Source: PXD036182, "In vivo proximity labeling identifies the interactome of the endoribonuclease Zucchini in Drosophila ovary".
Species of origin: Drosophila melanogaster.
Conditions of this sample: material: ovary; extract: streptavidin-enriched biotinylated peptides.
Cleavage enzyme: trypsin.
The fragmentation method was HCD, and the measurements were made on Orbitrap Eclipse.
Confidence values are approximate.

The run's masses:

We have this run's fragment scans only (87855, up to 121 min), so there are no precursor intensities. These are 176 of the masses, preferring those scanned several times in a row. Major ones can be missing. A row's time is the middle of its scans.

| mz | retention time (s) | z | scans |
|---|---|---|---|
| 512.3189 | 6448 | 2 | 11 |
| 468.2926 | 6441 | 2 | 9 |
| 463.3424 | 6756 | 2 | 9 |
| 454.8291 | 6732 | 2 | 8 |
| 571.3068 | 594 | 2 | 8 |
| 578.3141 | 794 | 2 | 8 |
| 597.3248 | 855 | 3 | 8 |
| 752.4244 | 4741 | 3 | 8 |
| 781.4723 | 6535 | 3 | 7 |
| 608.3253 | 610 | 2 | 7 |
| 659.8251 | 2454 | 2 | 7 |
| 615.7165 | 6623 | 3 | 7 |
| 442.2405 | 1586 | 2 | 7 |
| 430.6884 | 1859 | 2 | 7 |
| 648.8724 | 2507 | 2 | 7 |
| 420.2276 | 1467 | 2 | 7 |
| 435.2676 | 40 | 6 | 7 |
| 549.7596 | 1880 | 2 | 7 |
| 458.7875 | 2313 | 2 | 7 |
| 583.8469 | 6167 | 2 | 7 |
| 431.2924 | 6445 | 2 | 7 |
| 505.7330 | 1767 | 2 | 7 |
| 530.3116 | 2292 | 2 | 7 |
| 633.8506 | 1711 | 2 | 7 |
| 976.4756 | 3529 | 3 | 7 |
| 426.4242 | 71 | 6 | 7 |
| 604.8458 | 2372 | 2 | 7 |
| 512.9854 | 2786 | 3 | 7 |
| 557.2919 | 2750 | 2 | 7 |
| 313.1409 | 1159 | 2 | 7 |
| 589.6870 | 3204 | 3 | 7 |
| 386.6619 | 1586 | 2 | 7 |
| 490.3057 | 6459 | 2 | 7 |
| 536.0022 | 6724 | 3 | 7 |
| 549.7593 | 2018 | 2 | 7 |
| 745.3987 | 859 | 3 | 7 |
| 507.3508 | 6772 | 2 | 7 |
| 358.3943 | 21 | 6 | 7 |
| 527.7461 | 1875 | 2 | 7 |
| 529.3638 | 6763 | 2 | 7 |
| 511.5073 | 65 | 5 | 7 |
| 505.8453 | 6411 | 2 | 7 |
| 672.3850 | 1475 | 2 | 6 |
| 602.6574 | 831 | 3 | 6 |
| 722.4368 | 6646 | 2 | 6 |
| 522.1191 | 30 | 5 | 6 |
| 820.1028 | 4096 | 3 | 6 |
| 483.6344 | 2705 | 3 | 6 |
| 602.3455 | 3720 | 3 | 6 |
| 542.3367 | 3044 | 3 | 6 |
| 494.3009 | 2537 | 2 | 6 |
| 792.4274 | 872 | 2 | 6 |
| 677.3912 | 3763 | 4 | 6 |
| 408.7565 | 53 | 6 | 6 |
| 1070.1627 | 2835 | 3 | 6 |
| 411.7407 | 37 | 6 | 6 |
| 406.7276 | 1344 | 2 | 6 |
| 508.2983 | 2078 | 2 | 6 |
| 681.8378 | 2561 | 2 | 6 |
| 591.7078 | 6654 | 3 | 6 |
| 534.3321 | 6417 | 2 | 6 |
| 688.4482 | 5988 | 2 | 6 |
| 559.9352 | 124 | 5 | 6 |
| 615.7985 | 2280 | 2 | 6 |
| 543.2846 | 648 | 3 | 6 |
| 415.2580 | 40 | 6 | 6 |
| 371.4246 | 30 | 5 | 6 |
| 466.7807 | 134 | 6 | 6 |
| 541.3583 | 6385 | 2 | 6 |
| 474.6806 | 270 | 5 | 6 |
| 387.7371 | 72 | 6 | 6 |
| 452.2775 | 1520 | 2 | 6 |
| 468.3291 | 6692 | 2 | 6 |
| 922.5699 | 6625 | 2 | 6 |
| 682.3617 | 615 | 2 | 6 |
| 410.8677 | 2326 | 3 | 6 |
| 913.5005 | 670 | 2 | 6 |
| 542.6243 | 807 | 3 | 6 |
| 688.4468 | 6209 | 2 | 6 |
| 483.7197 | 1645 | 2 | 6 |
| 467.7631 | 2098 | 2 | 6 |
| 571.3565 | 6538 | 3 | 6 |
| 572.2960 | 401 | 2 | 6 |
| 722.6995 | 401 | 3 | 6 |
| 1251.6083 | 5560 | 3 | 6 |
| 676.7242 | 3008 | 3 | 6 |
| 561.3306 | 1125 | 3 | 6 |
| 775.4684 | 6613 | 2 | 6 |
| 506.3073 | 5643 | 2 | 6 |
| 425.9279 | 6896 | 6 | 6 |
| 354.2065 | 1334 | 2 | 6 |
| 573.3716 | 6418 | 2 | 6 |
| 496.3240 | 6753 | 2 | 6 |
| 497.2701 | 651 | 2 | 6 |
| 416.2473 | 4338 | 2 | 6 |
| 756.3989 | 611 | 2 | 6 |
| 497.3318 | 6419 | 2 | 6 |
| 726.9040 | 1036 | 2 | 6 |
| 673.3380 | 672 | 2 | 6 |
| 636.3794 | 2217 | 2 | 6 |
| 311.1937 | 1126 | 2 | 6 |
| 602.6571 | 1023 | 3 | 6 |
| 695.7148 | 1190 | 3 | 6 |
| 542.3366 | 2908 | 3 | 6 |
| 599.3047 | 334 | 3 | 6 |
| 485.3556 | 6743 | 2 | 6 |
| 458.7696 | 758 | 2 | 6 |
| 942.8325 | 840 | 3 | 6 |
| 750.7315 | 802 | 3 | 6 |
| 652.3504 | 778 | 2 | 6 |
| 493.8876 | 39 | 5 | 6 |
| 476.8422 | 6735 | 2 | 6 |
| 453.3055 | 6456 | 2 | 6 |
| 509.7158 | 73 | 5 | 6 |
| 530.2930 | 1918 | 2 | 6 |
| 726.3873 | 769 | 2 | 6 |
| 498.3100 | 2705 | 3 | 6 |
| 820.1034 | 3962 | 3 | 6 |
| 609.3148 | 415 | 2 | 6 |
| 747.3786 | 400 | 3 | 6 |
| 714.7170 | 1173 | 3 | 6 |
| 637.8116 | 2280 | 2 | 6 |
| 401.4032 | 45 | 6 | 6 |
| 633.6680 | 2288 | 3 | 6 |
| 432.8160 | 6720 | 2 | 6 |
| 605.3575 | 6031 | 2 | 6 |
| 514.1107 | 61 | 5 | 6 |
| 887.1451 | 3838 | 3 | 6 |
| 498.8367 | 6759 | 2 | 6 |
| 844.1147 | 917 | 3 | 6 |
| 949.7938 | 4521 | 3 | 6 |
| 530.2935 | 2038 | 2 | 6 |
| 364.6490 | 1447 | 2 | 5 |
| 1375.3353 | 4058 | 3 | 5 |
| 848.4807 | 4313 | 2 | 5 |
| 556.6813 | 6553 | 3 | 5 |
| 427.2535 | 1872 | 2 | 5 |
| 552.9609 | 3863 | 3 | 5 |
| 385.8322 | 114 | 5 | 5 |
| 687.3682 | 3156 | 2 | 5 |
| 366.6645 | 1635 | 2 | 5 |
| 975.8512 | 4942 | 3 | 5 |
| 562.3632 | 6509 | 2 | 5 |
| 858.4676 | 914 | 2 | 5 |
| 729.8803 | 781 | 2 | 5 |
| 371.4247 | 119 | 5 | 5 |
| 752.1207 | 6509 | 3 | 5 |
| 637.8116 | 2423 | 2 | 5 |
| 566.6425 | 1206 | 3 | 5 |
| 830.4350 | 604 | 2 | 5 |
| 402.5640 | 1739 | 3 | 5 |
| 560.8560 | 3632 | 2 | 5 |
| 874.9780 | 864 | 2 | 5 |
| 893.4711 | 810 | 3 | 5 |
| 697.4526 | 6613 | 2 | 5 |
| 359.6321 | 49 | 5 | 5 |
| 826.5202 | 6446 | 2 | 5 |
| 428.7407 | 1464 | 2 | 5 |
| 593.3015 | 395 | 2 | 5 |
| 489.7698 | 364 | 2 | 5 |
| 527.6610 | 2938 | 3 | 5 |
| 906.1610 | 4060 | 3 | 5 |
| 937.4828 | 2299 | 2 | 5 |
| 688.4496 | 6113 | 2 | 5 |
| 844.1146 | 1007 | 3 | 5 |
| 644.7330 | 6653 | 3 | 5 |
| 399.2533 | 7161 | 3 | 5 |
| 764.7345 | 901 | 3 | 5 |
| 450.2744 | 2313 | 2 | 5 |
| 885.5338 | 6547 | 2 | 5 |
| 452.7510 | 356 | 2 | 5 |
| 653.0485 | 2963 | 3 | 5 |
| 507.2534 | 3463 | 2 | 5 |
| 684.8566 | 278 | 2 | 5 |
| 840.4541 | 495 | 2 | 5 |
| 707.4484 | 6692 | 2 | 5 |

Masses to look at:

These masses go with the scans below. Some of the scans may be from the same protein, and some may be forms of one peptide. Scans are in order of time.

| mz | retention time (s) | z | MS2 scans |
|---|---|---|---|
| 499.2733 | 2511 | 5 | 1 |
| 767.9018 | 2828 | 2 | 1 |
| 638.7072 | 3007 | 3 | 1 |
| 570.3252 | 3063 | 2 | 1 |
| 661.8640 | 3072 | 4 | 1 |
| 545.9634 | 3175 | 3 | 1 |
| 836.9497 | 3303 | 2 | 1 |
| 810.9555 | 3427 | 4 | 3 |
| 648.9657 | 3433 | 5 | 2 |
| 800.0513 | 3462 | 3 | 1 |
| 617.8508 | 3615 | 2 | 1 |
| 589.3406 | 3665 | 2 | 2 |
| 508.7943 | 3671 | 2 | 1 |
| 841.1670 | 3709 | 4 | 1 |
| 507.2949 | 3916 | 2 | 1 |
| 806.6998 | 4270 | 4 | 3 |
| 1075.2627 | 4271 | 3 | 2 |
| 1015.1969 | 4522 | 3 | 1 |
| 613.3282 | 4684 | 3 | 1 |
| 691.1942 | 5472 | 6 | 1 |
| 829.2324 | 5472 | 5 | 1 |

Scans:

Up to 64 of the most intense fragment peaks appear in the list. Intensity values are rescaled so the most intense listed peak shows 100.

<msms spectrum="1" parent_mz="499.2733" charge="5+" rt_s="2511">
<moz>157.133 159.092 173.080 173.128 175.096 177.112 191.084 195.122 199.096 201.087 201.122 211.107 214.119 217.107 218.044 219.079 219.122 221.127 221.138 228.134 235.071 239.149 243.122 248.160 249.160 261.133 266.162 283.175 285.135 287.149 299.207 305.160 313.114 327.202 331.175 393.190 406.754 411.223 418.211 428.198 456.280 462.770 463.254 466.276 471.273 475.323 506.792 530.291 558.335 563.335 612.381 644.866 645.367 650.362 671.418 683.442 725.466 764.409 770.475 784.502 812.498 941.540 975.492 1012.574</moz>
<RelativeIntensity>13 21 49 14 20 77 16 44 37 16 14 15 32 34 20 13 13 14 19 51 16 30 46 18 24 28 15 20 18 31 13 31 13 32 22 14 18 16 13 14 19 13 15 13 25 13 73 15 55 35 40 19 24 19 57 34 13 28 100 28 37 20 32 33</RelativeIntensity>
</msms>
Fragment annotation: 248.160 [y(2)] | 475.323 [y(4)] | 612.381 [y(5)] | 725.466 [y(6)] | 812.498 [y(7)] | 406.754 [y(7)^2] | 941.540 [y(8)] | 471.273 [y(8)^2] | 1012.574 [y(9)] | 506.792 [y(9)^2] | 563.335 [y(10)^2] | 644.866 [y(11)^2] | 975.492 [b(10)] | 428.198 [b(5)-18] | 228.134 [int AGV] | 466.276 [int SIHK] | 645.367 [y(11)^2 iso1]
Call: VSMAGVTSKNVEYLAESIHKVTK as its M+1 isotope
ID confidence: very likely, 90%
Source protein: Aspartate aminotransferase (Got2-RA, H5V866)

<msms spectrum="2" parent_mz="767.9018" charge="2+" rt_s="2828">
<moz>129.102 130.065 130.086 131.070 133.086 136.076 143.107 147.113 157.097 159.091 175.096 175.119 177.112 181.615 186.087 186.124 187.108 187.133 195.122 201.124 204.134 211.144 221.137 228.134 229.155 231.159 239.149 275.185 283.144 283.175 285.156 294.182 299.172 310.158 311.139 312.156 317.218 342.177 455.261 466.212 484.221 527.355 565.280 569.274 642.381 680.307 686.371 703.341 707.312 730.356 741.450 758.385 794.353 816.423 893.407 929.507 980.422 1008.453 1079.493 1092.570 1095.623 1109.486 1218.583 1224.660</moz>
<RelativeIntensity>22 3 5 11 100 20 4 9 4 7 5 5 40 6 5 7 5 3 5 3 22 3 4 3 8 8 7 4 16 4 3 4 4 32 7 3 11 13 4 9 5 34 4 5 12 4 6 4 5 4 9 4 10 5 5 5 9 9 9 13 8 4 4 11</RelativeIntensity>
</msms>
Fragment annotation: 147.113 [y(1)] | 204.134 [y(2)] | 317.218 [y(3)] | 527.355 [y(5)] | 642.381 [y(6)] | 741.450 [y(7)] | 1095.623 [y(8)] | 1224.660 [y(9)] | 686.371 [y(10)^2] | 311.139 [b(2)] | 794.353 [b(4)] | 1008.453 [b(6)] | 1218.583 [b(8)] | 129.102 [y(1)-18] | 130.086 [y(1)-17] | 186.124 [y(2)-18] | 187.108 [y(2)-17] | 283.144 [a(2)] | 312.156 [int VDP] | 569.274 [int K[Biotin]VD] | 730.356 [int FEK[Biotin]V] | 136.076 [imm Y]
Call: YFEK[Biotin]VDPLLGK
ID confidence: very likely, 90%
Source protein: BcDNA.GH11023 (Nulp1, Q9Y109)

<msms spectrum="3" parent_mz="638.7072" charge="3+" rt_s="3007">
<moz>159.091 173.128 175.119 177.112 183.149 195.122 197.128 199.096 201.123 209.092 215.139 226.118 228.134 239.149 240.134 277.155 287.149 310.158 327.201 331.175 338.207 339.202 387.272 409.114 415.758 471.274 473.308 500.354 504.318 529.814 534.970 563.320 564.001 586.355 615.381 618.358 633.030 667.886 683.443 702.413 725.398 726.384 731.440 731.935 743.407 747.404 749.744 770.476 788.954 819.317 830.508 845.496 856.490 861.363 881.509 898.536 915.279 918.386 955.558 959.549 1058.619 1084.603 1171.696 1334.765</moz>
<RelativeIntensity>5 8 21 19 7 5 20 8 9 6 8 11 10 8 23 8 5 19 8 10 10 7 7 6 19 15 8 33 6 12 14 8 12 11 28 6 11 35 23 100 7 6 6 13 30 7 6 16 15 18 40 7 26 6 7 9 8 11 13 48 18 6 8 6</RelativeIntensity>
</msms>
Fragment annotation: 175.119 [y(1)] | 387.272 [y(3)] | 500.354 [y(4)] | 615.381 [y(5)] | 702.413 [y(6)] | 830.508 [y(7)] | 415.758 [y(7)^2] | 959.549 [y(8)] | 1058.619 [y(9)] | 529.814 [y(9)^2] | 1171.696 [y(10)] | 586.355 [y(10)^2] | 1334.765 [y(11)] | 667.886 [y(11)^2] | 731.935 [y(12)^2] | 788.954 [y(13)^2] | 845.496 [y(14)^2] | 564.001 [y(14)^3] | 338.207 [b(3)] | 743.407 [b(6)] | 856.490 [b(7)] | 955.558 [b(8)] | 1084.603 [b(9)] | 471.274 [y(8)-18^2] | 563.320 [b(5)-17] | 725.398 [b(6)-18] | 726.384 [b(6)-17] | 197.128 [a(2)] | 633.030 [p-17^3] | 228.134 [int LN] | 277.155 [int YL] | 504.318 [int KYLV]
Call: [Gln->pyro-Glu]-QILNKYLVEKSDLLVR
ID confidence: near certain, 99%
Source protein: Translocon-associated protein subunit beta (SsRbeta, Q9VUZ0)

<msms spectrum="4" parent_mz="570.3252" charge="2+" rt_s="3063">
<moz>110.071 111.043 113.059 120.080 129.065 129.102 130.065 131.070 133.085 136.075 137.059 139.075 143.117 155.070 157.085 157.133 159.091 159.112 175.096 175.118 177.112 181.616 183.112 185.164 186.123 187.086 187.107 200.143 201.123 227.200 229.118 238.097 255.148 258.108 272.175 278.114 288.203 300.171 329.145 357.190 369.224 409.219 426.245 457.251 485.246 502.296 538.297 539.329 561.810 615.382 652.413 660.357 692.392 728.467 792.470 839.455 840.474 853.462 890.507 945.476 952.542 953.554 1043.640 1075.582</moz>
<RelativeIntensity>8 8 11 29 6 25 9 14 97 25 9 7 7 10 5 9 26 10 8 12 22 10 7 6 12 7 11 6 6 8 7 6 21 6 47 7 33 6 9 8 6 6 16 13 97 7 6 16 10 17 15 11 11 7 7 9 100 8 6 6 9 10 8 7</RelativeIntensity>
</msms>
Fragment annotation: 175.118 [y(1)] | 369.224 [y(3)] | 426.245 [y(4)] | 539.329 [y(5)] | 652.413 [y(6)] | 840.474 [y(8)] | 953.554 [y(9)] | 300.171 [b(2)] | 357.190 [b(3)] | 255.148 [y(2)-17] | 409.219 [y(4)-17] | 561.810 [p-17^2] | 159.091 [imm W]
Call: WIGMIIGPPR
ID confidence: near certain, 99%
Source protein: GEO06356p1 (Uev1A, Q9VRL1)

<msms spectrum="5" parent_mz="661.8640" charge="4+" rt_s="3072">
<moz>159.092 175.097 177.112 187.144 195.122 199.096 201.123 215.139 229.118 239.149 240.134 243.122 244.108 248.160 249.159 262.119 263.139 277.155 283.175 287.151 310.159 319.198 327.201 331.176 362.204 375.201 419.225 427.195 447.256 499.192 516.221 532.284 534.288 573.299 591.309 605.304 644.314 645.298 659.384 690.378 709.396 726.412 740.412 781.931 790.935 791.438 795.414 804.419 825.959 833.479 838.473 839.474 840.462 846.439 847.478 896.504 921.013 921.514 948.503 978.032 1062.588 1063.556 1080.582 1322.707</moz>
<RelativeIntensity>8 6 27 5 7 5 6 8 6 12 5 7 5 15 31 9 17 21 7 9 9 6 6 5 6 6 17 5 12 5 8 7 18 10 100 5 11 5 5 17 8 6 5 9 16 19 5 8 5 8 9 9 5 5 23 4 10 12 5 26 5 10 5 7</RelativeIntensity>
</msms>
Fragment annotation: 248.160 [y(2)] | 319.198 [y(3)] | 447.256 [y(5)] | 534.288 [y(6)] | 591.309 [y(7)] | 690.378 [y(8)] | 804.419 [y(9)] | 277.155 [b(2)] | 948.503 [b(8)] | 740.412 [b(12)^2] | 790.935 [b(13)^2] | 847.478 [b(14)^2] | 921.013 [b(15)^2] | 978.032 [b(16)^2] | 573.299 [y(7)-18] | 287.151 [y(7)-18^2] | 840.462 [y(16)-17^2] | 896.504 [y(17)-18^2] | 781.931 [b(13)-18^2] | 838.473 [b(14)-18^2] | 249.159 [a(2)] | 187.144 [int TI-28] | 201.123 [int VE-28] | 215.139 [int TI] | 229.118 [int VE] | 262.119 [int FN] | 362.204 [int TIF] | 375.201 [int IFN] | 791.438 [b(13)^2 iso1] | 921.514 [b(15)^2 iso1]
Call: YLVEKSDLLVRYTIFNVGSGAATK
ID confidence: near certain, 99%
Source protein: Translocon-associated protein subunit beta (SsRbeta, Q9VUZ0)

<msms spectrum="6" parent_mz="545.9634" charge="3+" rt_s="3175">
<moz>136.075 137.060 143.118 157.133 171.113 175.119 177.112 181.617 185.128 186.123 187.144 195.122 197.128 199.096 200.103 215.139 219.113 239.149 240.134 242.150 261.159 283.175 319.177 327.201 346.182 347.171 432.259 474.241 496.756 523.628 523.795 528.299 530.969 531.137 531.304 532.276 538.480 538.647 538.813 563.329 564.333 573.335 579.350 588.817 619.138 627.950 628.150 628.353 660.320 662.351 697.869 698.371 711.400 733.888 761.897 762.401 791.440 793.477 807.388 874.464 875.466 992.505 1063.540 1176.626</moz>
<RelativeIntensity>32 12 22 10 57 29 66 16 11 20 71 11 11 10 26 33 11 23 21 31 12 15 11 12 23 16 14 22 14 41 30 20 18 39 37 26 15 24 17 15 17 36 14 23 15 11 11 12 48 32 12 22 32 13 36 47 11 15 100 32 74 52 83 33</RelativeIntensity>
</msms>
Fragment annotation: 175.119 [y(1)] | 346.182 [y(3)] | 474.241 [y(4)] | 660.320 [y(5)] | 807.388 [y(6)] | 992.505 [y(7)] | 496.756 [y(7)^2] | 1063.540 [y(8)] | 532.276 [y(8)^2] | 1176.626 [y(9)] | 588.817 [y(9)^2] | 662.351 [y(10)^2] | 697.869 [y(11)^2] | 761.897 [y(13)^2] | 171.113 [b(2)] | 242.150 [b(3)] | 573.335 [b(6)] | 143.118 [a(2)] | 200.103 [int GAA] | 347.171 [int GAAF] | 762.401 [y(13)^2 iso1]
Call: IGAAFLAK[Carbamidomethyl]FWQGNR
ID confidence: very likely, 90%
Source protein: Aspartate aminotransferase (Got2-RA, H5V866)

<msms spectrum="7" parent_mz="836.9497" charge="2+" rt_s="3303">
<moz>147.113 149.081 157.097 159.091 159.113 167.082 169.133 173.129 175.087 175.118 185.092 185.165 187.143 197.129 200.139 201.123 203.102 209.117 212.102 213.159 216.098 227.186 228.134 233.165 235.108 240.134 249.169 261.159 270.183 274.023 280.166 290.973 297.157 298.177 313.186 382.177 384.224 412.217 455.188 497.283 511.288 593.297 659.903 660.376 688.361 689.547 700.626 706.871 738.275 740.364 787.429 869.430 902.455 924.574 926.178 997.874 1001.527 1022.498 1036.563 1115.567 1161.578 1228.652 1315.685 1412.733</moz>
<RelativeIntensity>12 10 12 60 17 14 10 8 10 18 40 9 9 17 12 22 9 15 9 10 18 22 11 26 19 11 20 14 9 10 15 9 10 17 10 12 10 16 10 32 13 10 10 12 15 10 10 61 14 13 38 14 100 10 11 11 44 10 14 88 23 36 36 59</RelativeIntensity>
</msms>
Fragment annotation: 175.118 [y(1)] | 688.361 [y(6)] | 787.429 [y(7)] | 902.455 [y(8)] | 1001.527 [y(9)] | 1115.567 [y(10)] | 1228.652 [y(11)] | 1315.685 [y(12)] | 1412.733 [y(13)] | 706.871 [y(13)^2] | 261.159 [b(2)] | 869.430 [b(8)-17] | 233.165 [a(2)] | 157.097 [int PS-28] | 167.082 [int PS-18] | 173.129 [int SI-28] | 185.092 [int PS] | 200.139 [int IN-28] | 201.123 [int SI] | 228.134 [int IN] | 280.166 [int PSI-18] | 298.177 [int PSI] | 412.217 [int PSIN] | 511.288 [int PSINV]
Call: LFPSINVDVEAELAR
ID confidence: near certain, 99%
Source protein: Adenylosuccinate synthetase (Adss, Q9Y0Y2)

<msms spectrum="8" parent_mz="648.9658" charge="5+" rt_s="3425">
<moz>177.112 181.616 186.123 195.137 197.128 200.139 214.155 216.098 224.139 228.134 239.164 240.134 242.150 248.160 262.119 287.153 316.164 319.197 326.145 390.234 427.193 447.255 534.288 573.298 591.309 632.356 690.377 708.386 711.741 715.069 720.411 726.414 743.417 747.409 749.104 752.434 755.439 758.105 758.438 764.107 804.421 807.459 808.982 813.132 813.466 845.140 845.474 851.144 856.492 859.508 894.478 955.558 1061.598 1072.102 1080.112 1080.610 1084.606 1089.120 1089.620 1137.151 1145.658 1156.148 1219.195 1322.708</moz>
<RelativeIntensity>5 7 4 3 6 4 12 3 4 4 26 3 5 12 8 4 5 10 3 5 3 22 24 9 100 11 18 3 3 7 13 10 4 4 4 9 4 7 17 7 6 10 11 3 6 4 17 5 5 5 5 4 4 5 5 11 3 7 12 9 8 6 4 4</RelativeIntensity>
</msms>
Relative to scan 5, the neutral mass is about 596.37 Da heavier. Shared peaks include that scan's y(2), y(3), y(5), y(6), y(7), y(8) and y(9). Shifted by that mass, divided by the ion's charge: scan 5's b(13)^2 to 1089.120 (b(18)^2 here), b(14)^2 to 1145.658 (b(19)^2 here), b(15)^2 to 1219.195 (b(20)^2 here).
Fragment annotation: 248.160 [y(2)] | 319.197 [y(3)] | 390.234 [y(4)] | 447.255 [y(5)] | 534.288 [y(6)] | 591.309 [y(7)] | 690.377 [y(8)] | 804.421 [y(9)] | 1322.708 [y(24)^2] | 242.150 [b(2)] | 1089.120 [b(18)^2] | 726.414 [b(18)^3] | 1145.658 [b(19)^2] | 764.107 [b(19)^3] | 1219.195 [b(20)^2] | 813.132 [b(20)^3] | 851.144 [b(21)^3] | 573.298 [y(7)-18] | 287.153 [y(7)-18^2] | 224.139 [b(2)-18] | 856.492 [b(7)-17] | 955.558 [b(8)-17] | 1084.606 [b(9)-17] | 1080.112 [b(18)-18^2] | 1080.610 [b(18)-17^2] | 1137.151 [b(19)-17^2] | 214.155 [a(2)] | 200.139 [int LN-28] | 216.098 [int SGA] | 228.134 [int LN] | 262.119 [int FN] | 813.466 [b(20)^3 iso1] | 1089.620 [b(18)^2 iso1]
Call: QILNKYLVEKSDLLVRYTIFNVGSGAATK
ID confidence: very likely, 90%
Source protein: Translocon-associated protein subunit beta (SsRbeta, Q9VUZ0)

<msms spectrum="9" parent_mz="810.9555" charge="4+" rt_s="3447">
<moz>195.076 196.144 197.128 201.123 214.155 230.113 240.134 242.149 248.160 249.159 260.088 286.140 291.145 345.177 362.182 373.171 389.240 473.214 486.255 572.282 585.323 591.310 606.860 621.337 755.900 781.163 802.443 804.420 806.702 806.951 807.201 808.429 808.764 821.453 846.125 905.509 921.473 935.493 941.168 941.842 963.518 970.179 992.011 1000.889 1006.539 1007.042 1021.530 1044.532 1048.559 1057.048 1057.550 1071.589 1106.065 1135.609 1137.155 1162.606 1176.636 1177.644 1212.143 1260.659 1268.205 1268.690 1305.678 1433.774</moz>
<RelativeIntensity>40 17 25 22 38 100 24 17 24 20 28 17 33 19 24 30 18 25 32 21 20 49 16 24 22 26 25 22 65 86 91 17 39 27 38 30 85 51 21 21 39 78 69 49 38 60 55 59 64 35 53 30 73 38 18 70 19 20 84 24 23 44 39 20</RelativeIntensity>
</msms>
Same neutral mass as scan 8, in a different charge state and at about the same time. The peaks in common include scan 8's b(2), y(2), y(7) and y(9).
Fragment annotation: 248.160 [y(2)] | 591.310 [y(7)] | 804.420 [y(9)] | 905.509 [y(17)^2] | 1006.539 [y(19)^2] | 242.149 [b(2)] | 1137.155 [b(19)-17^2] | 214.155 [a(2)] | 806.702 [p-17^4] | 806.951 [p-17^4 iso1] | 807.201 [p-17^4 iso2] | 1007.042 [y(19)^2 iso1]
Call: QILNKYLVEKSDLLVRYTIFNVGSGAATK
ID confidence: toss-up, 60%
Lower-ranked matches: something unlisted (toss-up, 40%)
Source protein: Translocon-associated protein subunit beta (SsRbeta, Q9VUZ0), if the peptide is right

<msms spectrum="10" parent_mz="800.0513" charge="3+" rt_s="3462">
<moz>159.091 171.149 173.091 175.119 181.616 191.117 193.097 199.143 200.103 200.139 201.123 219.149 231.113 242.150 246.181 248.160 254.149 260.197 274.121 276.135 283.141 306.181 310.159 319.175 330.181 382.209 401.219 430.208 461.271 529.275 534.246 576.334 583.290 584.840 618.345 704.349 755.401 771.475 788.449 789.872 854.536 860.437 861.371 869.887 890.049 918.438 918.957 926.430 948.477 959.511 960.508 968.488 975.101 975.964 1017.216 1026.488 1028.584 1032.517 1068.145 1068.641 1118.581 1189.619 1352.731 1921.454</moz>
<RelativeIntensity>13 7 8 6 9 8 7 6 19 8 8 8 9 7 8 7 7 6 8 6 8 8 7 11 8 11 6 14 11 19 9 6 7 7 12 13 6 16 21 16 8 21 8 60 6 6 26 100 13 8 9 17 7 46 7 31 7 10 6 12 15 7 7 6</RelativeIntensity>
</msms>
Fragment annotation: 246.181 [y(2)] | 461.271 [y(4)] | 789.872 [y(14)^2] | 869.887 [y(15)^2] | 926.430 [y(16)^2] | 975.964 [y(17)^2] | 1026.488 [y(18)^2] | 200.103 [b(3)] | 861.371 [y(15)-17^2] | 430.208 [b(5)-18] | 529.275 [b(6)-18] | 201.123 [int TV] | 274.121 [int LC[Carbamidomethyl]] | 276.135 [int GAF]
Call: AGAFTVLC[Carbamidomethyl]SDEEEAARVMSQVK
ID confidence: very likely, 90%
Source protein: Aspartate aminotransferase (Got2-RA, H5V866)

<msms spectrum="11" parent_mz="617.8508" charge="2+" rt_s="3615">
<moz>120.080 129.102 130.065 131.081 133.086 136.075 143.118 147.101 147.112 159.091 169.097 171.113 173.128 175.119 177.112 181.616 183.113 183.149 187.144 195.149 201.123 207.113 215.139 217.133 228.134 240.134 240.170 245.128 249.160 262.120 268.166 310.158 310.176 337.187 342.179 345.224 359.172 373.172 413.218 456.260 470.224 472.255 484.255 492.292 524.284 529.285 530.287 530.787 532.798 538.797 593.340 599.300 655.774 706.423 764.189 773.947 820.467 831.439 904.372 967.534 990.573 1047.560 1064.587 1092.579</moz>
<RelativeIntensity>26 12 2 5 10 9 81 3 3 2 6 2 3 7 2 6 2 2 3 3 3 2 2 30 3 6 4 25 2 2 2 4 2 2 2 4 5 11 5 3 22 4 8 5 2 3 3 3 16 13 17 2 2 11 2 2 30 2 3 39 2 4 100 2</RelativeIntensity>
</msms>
Fragment annotation: 175.119 [y(1)] | 345.224 [y(3)] | 492.292 [y(4)] | 593.340 [y(5)] | 706.423 [y(6)] | 820.467 [y(7)] | 967.534 [y(8)] | 1064.587 [y(9)] | 532.798 [y(9)^2] | 171.113 [b(1)] | 268.166 [b(2)] | 1047.560 [y(9)-17] | 524.284 [y(9)-17^2] | 143.118 [a(1)] | 240.170 [a(2)] | 187.144 [int LT-28] | 215.139 [int LT] | 217.133 [int PF-28] | 228.134 [int NL] | 245.128 [int PF] | 262.120 [int FN] | 359.172 [int PFN] | 472.255 [int PFNL] | 120.080 [imm F]
Call: [Carbamidomethyl]-IPFNLTFGLR
ID confidence: very likely, 90%
Source protein: Nuclear migration protein nudC (nudC, Q9VVA6)

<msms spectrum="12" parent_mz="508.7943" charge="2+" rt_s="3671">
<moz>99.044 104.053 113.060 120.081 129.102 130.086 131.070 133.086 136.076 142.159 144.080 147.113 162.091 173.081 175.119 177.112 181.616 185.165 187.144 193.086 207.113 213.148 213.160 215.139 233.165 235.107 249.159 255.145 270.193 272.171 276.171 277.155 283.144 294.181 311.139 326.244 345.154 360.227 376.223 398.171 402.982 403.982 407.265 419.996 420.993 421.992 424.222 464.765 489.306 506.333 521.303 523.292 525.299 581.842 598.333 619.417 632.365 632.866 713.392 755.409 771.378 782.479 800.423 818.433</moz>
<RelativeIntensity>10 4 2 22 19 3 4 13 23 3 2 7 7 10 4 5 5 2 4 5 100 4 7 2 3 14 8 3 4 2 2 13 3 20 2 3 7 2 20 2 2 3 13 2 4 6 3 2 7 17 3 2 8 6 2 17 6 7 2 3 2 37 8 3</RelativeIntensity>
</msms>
Fragment annotation: 147.113 [y(1)] | 294.181 [y(2)] | 407.265 [y(3)] | 506.333 [y(4)] | 619.417 [y(5)] | 782.479 [y(6)] | 235.107 [b(2)] | 398.171 [b(3)] | 129.102 [y(1)-18] | 130.086 [y(1)-17] | 276.171 [y(2)-18] | 277.155 [y(2)-17] | 489.306 [y(4)-17] | 207.113 [a(2)] | 185.165 [int IV-28] | 213.160 [int IV] | 283.144 [int FY-28] | 311.139 [int FY] | 326.244 [int IVL] | 360.227 [int VLF] | 376.223 [int YIV] | 424.222 [int FYI] | 523.292 [int FYIV] | 120.081 [imm F] | 136.076 [imm Y]
Call: SFYIVLFK
ID confidence: near certain, 99%
Source protein: BcDNA.GH11023 (Nulp1, Q9Y109)

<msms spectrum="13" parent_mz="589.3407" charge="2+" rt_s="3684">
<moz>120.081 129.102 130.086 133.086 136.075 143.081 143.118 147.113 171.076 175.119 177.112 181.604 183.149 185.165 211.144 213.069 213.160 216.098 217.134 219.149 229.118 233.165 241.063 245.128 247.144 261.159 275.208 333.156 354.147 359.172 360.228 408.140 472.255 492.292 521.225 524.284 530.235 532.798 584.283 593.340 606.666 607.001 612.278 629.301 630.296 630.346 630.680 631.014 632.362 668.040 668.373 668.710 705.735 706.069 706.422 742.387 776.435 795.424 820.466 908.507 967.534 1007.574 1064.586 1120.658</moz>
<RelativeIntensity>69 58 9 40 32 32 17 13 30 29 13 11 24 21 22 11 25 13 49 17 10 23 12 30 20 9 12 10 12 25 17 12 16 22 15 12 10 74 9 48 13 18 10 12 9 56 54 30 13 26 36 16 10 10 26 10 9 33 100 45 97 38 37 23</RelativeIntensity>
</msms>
Against scan 11, this peptide measures about 57.02 Da lighter. Recurring here: scan 11's y(1), y(4), y(5), y(6), y(7), y(8), y(9) and y(9)^2. Shifted by that mass: that scan's b(2) to 211.144.
Fragment annotation: 175.119 [y(1)] | 492.292 [y(4)] | 593.340 [y(5)] | 706.422 [y(6)] | 820.466 [y(7)] | 967.534 [y(8)] | 1064.586 [y(9)] | 532.798 [y(9)^2] | 211.144 [b(2)] | 472.255 [b(4)] | 524.284 [y(9)-17^2] | 668.373 [b(6)-18] | 183.149 [a(2)] | 359.172 [int PFN] | 120.081 [imm F]
Call: IPFNLTFGLR
ID confidence: near certain, 99%
Source protein: Nuclear migration protein nudC (nudC, Q9VVA6)

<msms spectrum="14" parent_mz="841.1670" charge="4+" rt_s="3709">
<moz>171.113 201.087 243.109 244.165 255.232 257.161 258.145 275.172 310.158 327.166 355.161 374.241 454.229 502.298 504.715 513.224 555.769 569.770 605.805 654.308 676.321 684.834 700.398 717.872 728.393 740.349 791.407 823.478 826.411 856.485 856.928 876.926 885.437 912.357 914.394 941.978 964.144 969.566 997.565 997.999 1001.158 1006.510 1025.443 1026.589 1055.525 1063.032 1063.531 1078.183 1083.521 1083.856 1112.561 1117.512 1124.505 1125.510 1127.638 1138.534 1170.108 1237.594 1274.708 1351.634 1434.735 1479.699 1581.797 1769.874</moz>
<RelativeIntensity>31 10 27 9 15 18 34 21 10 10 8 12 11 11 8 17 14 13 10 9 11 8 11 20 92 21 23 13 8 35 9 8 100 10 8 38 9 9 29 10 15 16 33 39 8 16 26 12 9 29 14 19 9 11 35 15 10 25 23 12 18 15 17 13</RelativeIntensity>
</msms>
Fragment annotation: 275.172 [y(2)] | 374.241 [y(3)] | 502.298 [y(4)] | 728.393 [y(6)] | 856.485 [y(7)] | 969.566 [y(8)] | 1026.589 [y(9)] | 1127.638 [y(10)] | 1274.708 [y(11)] | 1434.735 [y(12)] | 717.872 [y(12)^2] | 1581.797 [y(13)] | 791.407 [y(13)^2] | 856.928 [y(14)^2] | 1769.874 [y(15)] | 885.437 [y(15)^2] | 941.978 [y(16)^2] | 1063.032 [y(18)^2] | 1112.561 [y(19)^2] | 1083.521 [y(28)^3] | 171.113 [b(2)] | 258.145 [b(3)] | 1025.443 [b(9)] | 513.224 [b(9)^2] | 1138.534 [b(10)] | 569.770 [b(10)^2] | 1237.594 [b(11)] | 1351.634 [b(12)] | 676.321 [b(12)^2] | 1479.699 [b(13)] | 740.349 [b(13)^2] | 257.161 [y(2)-18] | 876.926 [y(15)-17^2] | 327.166 [b(4)-18] | 504.715 [b(9)-17^2] | 243.109 [int QN] | 355.161 [int PEQ] | 454.229 [int PEQV] | 1063.531 [y(18)^2 iso1] | 1083.856 [y(28)^3 iso1]
Call: LGSSQNWDHIVNQIGMFC[Carbamidomethyl]FTGLKPEQVQK
ID confidence: near certain, 99%
Source protein: Aspartate aminotransferase (Got2-RA, H5V866)

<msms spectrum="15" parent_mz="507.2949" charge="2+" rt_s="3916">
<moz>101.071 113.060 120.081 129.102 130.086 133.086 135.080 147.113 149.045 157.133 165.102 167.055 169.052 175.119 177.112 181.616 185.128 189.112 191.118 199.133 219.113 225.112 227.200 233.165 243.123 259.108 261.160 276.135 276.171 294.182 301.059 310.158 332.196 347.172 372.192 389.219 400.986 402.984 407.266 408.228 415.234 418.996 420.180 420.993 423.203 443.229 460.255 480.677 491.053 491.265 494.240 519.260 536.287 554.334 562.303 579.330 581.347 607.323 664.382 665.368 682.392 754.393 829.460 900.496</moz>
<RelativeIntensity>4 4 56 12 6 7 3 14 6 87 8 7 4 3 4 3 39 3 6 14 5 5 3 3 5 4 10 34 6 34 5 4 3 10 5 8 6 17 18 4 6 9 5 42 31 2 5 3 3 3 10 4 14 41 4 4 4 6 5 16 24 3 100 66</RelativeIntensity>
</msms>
Fragment annotation: 147.113 [y(1)] | 294.182 [y(2)] | 407.266 [y(3)] | 554.334 [y(4)] | 682.392 [y(5)] | 829.460 [y(6)] | 415.234 [y(6)^2] | 900.496 [y(7)] | 185.128 [b(2)] | 332.196 [b(3)] | 460.255 [b(4)] | 607.323 [b(5)] | 129.102 [y(1)-18] | 130.086 [y(1)-17] | 276.171 [y(2)-18] | 665.368 [y(5)-17] | 443.229 [b(4)-17] | 157.133 [a(2)] | 579.330 [a(5)] | 191.118 [int AF-28] | 219.113 [int AF] | 233.165 [int FL-28] | 261.160 [int FL] | 276.135 [int FQ] | 347.172 [int AFQ] | 389.219 [int QFL] | 408.228 [int FLF] | 423.203 [int FQF] | 494.240 [int AFQF] | 536.287 [int FQFL] | 101.071 [imm Q] | 120.081 [imm F]
Call: LAFQFLFK
ID confidence: near certain, 99%
Source protein: Mitoguardin (Miga, Q9W3F7)

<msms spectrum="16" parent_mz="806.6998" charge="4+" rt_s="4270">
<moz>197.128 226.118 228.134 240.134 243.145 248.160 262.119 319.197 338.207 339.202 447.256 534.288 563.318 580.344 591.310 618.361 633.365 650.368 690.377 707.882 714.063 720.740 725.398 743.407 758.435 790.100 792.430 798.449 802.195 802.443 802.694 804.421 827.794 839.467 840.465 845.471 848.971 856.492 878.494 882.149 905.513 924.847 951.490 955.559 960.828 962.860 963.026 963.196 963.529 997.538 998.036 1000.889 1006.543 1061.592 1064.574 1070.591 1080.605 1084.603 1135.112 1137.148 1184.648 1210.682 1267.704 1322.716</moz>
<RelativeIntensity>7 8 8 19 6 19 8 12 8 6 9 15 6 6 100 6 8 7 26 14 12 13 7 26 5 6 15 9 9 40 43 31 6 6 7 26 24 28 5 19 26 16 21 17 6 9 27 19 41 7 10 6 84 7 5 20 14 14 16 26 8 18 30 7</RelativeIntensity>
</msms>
Compared with scan 8, this peptide measures about 17.02 Da lighter. Shared peaks include scan 8's y(2), y(3), y(5), y(6), y(7), y(8), y(9) and y(24)^2. Moved by the same mass, divided by the ion's charge: scan 8's b(18)^2 to 1080.605, b(18)^3 to 720.740, b(19)^2 to 1137.148, b(19)^3 to 758.435, b(20)^2 to 1210.682.
Fragment annotation: 248.160 [y(2)] | 319.197 [y(3)] | 447.256 [y(5)] | 534.288 [y(6)] | 591.310 [y(7)] | 690.377 [y(8)] | 804.421 [y(9)] | 951.490 [y(10)] | 1064.574 [y(11)] | 792.430 [y(15)^2] | 848.971 [y(16)^2] | 905.513 [y(17)^2] | 963.026 [y(18)^2] | 1006.543 [y(19)^2] | 1070.591 [y(20)^2] | 714.063 [y(20)^3] | 1135.112 [y(21)^2] | 1184.648 [y(22)^2] | 790.100 [y(22)^3] | 827.794 [y(23)^3] | 1322.716 [y(24)^2] | 882.149 [y(24)^3] | 924.847 [y(25)^3] | 962.860 [y(26)^3] | 338.207 [b(3)] | 580.344 [b(5)] | 743.407 [b(6)] | 856.492 [b(7)] | 955.559 [b(8)] | 1084.603 [b(9)] | 650.368 [b(11)^2] | 707.882 [b(12)^2] | 1080.605 [b(18)^2] | 720.740 [b(18)^3] | 1137.148 [b(19)^2] | 758.435 [b(19)^3] | 1210.682 [b(20)^2] | 1267.704 [b(21)^2] | 845.471 [b(21)^3] | 878.494 [b(22)^3] | 840.465 [y(16)-17^2] | 997.538 [y(19)-18^2] | 998.036 [y(19)-17^2] | 1061.592 [y(20)-18^2] | 563.318 [b(5)-17] | 725.398 [b(6)-18] | 839.467 [b(7)-17] | 197.128 [a(2)] | 802.195 [p-18^4] | 802.443 [p-17^4] | 228.134 [int LN] | 243.145 [int NK] | 262.119 [int FN] | 802.694 [p-17^4 iso1] | 963.196 [y(26)^3 iso1] | 963.529 [y(26)^3 iso2]
Call: [Gln->pyro-Glu]-QILNKYLVEKSDLLVRYTIFNVGSGAATK
ID confidence: near certain, 99%
Source protein: Translocon-associated protein subunit beta (SsRbeta, Q9VUZ0)

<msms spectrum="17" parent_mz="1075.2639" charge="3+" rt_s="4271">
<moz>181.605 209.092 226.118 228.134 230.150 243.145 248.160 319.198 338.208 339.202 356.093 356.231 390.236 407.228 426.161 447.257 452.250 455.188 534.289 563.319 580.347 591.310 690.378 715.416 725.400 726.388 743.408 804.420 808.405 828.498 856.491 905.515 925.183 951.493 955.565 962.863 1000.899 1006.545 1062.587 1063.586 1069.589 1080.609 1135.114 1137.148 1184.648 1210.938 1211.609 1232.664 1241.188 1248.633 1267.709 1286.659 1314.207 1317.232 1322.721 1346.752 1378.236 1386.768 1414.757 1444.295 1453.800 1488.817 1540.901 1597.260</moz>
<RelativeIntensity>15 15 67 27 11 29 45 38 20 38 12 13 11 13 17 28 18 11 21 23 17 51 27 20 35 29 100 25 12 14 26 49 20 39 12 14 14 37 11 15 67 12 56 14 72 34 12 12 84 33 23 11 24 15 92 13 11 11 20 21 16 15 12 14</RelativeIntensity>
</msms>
The same neutral mass as scan 16, at another charge and at about the same time. Shared peaks include scan 16's y(9), y(10), y(17)^2, y(19)^2, y(21)^2, y(22)^2, y(24)^2 and y(26)^3.
Fragment annotation: 248.160 [y(2)] | 319.198 [y(3)] | 390.236 [y(4)] | 447.257 [y(5)] | 534.289 [y(6)] | 591.310 [y(7)] | 690.378 [y(8)] | 804.420 [y(9)] | 951.493 [y(10)] | 905.515 [y(17)^2] | 1006.545 [y(19)^2] | 1135.114 [y(21)^2] | 1184.648 [y(22)^2] | 1241.188 [y(23)^2] | 1322.721 [y(24)^2] | 1386.768 [y(25)^2] | 962.863 [y(26)^3] | 338.208 [b(3)] | 452.250 [b(4)] | 580.347 [b(5)] | 743.408 [b(6)] | 856.491 [b(7)] | 955.565 [b(8)] | 1414.757 [b(12)] | 1080.609 [b(18)^2] | 1137.148 [b(19)^2] | 1267.709 [b(21)^2] | 1317.232 [b(22)^2] | 1488.817 [b(27)^2] | 230.150 [y(2)-18] | 1314.207 [y(24)-17^2] | 563.319 [b(5)-17] | 725.400 [b(6)-18] | 726.388 [b(6)-17] | 1444.295 [b(26)-18^2] | 715.416 [a(6)] | 828.498 [a(7)] | 1069.589 [p-17^3] | 228.134 [int LN] | 243.145 [int NK] | 356.231 [int LNK]
Call: [Gln->pyro-Glu]-QILNKYLVEKSDLLVRYTIFNVGSGAATK
ID confidence: near certain, 99%
Source protein: Translocon-associated protein subunit beta (SsRbeta, Q9VUZ0)

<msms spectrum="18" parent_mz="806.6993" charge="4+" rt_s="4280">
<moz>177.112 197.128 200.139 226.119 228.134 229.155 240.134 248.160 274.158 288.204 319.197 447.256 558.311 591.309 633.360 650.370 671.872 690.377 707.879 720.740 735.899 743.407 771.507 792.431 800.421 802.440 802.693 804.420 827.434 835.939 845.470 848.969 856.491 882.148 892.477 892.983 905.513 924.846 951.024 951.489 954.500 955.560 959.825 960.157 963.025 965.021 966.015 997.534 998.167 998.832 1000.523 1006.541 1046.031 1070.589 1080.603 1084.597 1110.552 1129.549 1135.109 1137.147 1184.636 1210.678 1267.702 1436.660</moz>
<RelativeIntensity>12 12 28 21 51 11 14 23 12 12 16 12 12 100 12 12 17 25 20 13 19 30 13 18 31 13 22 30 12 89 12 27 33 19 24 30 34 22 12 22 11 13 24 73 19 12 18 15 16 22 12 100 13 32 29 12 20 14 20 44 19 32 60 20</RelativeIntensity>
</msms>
Same neutral mass as scan 17, at another charge and at about the same time. The peaks in common include scan 17's y(7), y(8), y(9), y(10), y(17)^2, y(19)^2, y(21)^2 and y(22)^2.
Fragment annotation: 248.160 [y(2)] | 319.197 [y(3)] | 447.256 [y(5)] | 591.309 [y(7)] | 690.377 [y(8)] | 804.420 [y(9)] | 951.489 [y(10)] | 792.431 [y(15)^2] | 848.969 [y(16)^2] | 905.513 [y(17)^2] | 963.025 [y(18)^2] | 1006.541 [y(19)^2] | 1070.589 [y(20)^2] | 1135.109 [y(21)^2] | 1184.636 [y(22)^2] | 882.148 [y(24)^3] | 924.846 [y(25)^3] | 743.407 [b(6)] | 856.491 [b(7)] | 955.560 [b(8)] | 1084.597 [b(9)] | 650.370 [b(11)^2] | 707.879 [b(12)^2] | 1080.603 [b(18)^2] | 720.740 [b(18)^3] | 1137.147 [b(19)^2] | 1210.678 [b(20)^2] | 1267.702 [b(21)^2] | 845.470 [b(21)^3] | 997.534 [y(19)-18^2] | 197.128 [a(2)] | 802.440 [p-17^4] | 200.139 [int LN-28] | 228.134 [int LN] | 802.693 [p-17^4 iso1]
Call: [Gln->pyro-Glu]-QILNKYLVEKSDLLVRYTIFNVGSGAATK
ID confidence: near certain, 99%
Source protein: Translocon-associated protein subunit beta (SsRbeta, Q9VUZ0)

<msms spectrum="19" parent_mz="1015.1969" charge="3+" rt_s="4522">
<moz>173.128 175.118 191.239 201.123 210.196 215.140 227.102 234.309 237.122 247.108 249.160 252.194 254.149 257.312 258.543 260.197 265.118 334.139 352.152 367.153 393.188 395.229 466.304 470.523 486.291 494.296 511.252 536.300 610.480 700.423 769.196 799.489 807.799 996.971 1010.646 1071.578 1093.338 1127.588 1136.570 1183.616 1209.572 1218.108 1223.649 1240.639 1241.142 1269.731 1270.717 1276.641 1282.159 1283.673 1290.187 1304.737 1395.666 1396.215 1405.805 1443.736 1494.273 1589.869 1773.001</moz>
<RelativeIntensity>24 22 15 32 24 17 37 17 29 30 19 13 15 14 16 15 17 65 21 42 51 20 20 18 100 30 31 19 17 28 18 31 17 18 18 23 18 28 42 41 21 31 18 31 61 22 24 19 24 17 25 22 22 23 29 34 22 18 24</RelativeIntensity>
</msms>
Fragment annotation: 260.197 [y(2)] | 486.291 [y(4)] | 700.423 [y(6)] | 1269.731 [y(11)] | 1183.616 [y(20)^2] | 1240.639 [y(21)^2] | 1290.187 [y(22)^2] | 265.118 [b(2)] | 352.152 [b(3)] | 247.108 [b(2)-18] | 334.139 [b(3)-18] | 237.122 [a(2)] | 1241.142 [y(21)^2 iso1]
Call: YTSLVNGYTC[Carbamidomethyl]IC[Carbamidomethyl]LTKLDILDTLPEIK
ID confidence: very likely, 90%
Source protein: Adenylosuccinate synthetase (Adss, Q9Y0Y2)

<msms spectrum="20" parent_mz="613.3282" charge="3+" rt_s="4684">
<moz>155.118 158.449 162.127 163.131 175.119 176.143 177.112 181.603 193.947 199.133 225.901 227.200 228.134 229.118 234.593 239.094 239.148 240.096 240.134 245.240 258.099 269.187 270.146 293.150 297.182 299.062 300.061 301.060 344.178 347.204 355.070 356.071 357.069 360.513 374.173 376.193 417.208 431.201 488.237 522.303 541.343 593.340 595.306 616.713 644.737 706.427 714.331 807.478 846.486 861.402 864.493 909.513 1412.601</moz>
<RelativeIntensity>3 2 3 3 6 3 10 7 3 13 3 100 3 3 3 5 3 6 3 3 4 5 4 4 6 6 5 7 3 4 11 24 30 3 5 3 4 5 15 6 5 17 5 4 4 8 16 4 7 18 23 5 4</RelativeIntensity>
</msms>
Fragment annotation: 175.119 [y(1)] | 522.303 [y(4)] | 593.340 [y(5)] | 706.427 [y(6)] | 807.478 [y(7)] | 864.493 [y(8)] | 488.237 [b(5)] | 293.150 [b(6)^2] | 714.331 [b(7)] | 861.402 [b(8)] | 431.201 [b(8)^2] | 846.486 [y(8)-18] | 374.173 [int PEF]
Call: HHGGVPEFLGTLASFLR
ID confidence: near certain, 99%
Source protein: Nuclear migration protein nudC (nudC, Q9VVA6)

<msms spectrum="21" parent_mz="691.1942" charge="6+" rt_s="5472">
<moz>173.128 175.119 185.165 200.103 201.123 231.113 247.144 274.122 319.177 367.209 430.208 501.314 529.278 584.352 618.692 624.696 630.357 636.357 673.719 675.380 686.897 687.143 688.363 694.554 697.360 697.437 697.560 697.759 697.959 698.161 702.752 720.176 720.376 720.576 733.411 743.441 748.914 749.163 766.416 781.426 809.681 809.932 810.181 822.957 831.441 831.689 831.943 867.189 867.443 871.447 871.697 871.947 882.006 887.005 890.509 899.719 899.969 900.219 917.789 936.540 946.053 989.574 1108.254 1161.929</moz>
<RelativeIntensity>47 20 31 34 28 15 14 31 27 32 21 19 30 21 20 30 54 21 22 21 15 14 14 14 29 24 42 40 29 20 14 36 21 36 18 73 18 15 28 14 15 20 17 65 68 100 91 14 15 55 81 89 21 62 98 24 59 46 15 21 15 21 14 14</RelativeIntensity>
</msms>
Fragment annotation: 175.119 [y(1)] | 636.357 [y(6)] | 733.411 [y(7)] | 367.209 [y(7)^2] | 882.006 [y(16)^2] | 946.053 [y(17)^2] | 1108.254 [y(30)^3] | 200.103 [b(3)] | 430.208 [b(5)-18] | 529.278 [b(6)-18]
Call: AGAFTVLC[Carbamidomethyl]SDEEEAARVMSQVKILIRGLYSNPPVHGAR
ID confidence: toss-up, 60%
Lower-ranked matches: something unlisted (toss-up, 40%)
Source protein: Aspartate aminotransferase (Got2-RA, H5V866), if the peptide is right

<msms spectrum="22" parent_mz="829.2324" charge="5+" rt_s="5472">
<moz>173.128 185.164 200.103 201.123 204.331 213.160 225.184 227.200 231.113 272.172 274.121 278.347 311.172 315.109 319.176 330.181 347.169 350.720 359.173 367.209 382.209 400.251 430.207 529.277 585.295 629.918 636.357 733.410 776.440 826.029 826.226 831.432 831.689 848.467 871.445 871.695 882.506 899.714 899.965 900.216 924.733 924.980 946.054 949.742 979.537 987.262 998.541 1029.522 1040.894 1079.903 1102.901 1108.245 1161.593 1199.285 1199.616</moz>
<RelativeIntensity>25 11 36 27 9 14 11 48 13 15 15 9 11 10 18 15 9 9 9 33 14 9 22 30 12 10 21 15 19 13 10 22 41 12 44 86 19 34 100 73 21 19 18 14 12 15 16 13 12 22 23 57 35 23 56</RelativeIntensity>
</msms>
Fragment annotation: 636.357 [y(6)] | 733.410 [y(7)] | 367.209 [y(7)^2] | 946.054 [y(17)^2] | 1040.894 [y(28)^3] | 1108.245 [y(30)^3] | 1161.593 [y(31)^3] | 1199.285 [y(32)^3] | 200.103 [b(3)] | 347.169 [b(4)] | 430.207 [b(5)-18] | 529.277 [b(6)-18] | 319.176 [a(4)] | 1199.616 [y(32)^3 iso1]
Call: AGAFTVLC[Carbamidomethyl]SDEEEAARVMSQVKILIRGLYSNPPVHGAR
ID confidence: toss-up, 60%
Lower-ranked matches: something unlisted (toss-up, 40%)
Source protein: Aspartate aminotransferase (Got2-RA, H5V866), if the peptide is right

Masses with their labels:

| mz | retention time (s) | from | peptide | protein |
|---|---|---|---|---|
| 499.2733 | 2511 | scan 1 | VSMAGVTSKNVEYLAESIHKVTK as its M+1 isotope | Got2-RA |
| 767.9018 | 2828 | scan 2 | YFEK[Biotin]VDPLLGK | Nulp1 |
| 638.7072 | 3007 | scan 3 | [Gln->pyro-Glu]-QILNKYLVEKSDLLVR | SsRbeta |
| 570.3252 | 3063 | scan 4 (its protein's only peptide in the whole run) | WIGMIIGPPR | Uev1A (rests on one peptide) |
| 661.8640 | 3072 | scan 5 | YLVEKSDLLVRYTIFNVGSGAATK | SsRbeta |
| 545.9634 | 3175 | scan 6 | IGAAFLAK[Carbamidomethyl]FWQGNR | Got2-RA |
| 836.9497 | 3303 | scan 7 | LFPSINVDVEAELAR | Adss |
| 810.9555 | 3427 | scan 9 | QILNKYLVEKSDLLVRYTIFNVGSGAATK (uncertain) | SsRbeta, if the peptide is right |
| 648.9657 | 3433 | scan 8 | QILNKYLVEKSDLLVRYTIFNVGSGAATK | SsRbeta |
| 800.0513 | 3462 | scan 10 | AGAFTVLC[Carbamidomethyl]SDEEEAARVMSQVK | Got2-RA |
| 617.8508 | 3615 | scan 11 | [Carbamidomethyl]-IPFNLTFGLR | nudC |
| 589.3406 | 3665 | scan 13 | IPFNLTFGLR | nudC |
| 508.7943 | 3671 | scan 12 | SFYIVLFK | Nulp1 |
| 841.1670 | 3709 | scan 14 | LGSSQNWDHIVNQIGMFC[Carbamidomethyl]FTGLKPEQVQK | Got2-RA |
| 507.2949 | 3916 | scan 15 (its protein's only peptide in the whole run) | LAFQFLFK | Miga (rests on one peptide) |
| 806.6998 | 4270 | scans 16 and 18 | [Gln->pyro-Glu]-QILNKYLVEKSDLLVRYTIFNVGSGAATK | SsRbeta |
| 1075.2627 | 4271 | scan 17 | [Gln->pyro-Glu]-QILNKYLVEKSDLLVRYTIFNVGSGAATK | SsRbeta |
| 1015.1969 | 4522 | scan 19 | YTSLVNGYTC[Carbamidomethyl]IC[Carbamidomethyl]LTKLDILDTLPEIK | Adss |
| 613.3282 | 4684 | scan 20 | HHGGVPEFLGTLASFLR | nudC |
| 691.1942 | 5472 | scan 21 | AGAFTVLC[Carbamidomethyl]SDEEEAARVMSQVKILIRGLYSNPPVHGAR (uncertain) | Got2-RA, if the peptide is right |
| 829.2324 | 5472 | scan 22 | AGAFTVLC[Carbamidomethyl]SDEEEAARVMSQVKILIRGLYSNPPVHGAR (uncertain) | Got2-RA, if the peptide is right |

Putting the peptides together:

- Scans 1, 6, 10 and 14: 4 peptides of Aspartate aminotransferase (Got2-RA, H5V866). These scans cover residues 142-155, 290-311, 367-395 and 410-432 of its 432 residues. Scans 21 and 22 may belong here too.
- Scans 2 and 12: 2 peptides of BcDNA.GH11023 (Nulp1, Q9Y109). These scans cover residues 116-126 and 330-337 of its 702 residues.
- Scans 3, 5, 8, 16, 17 and 18: 3 peptides of Translocon-associated protein subunit beta (SsRbeta, Q9VUZ0). These scans cover residues 33-61 of its 190 residues. Scan 9 may belong here too.
- Scans 7 and 19: 2 peptides of Adenylosuccinate synthetase (Adss, Q9Y0Y2). These scans cover residues 196-210 and 338-363 of its 447 residues.
- Scans 11, 13 and 20: 2 peptides of Nuclear migration protein nudC (nudC, Q9VVA6). These scans cover residues 19-35 and 186-195 of its 332 residues.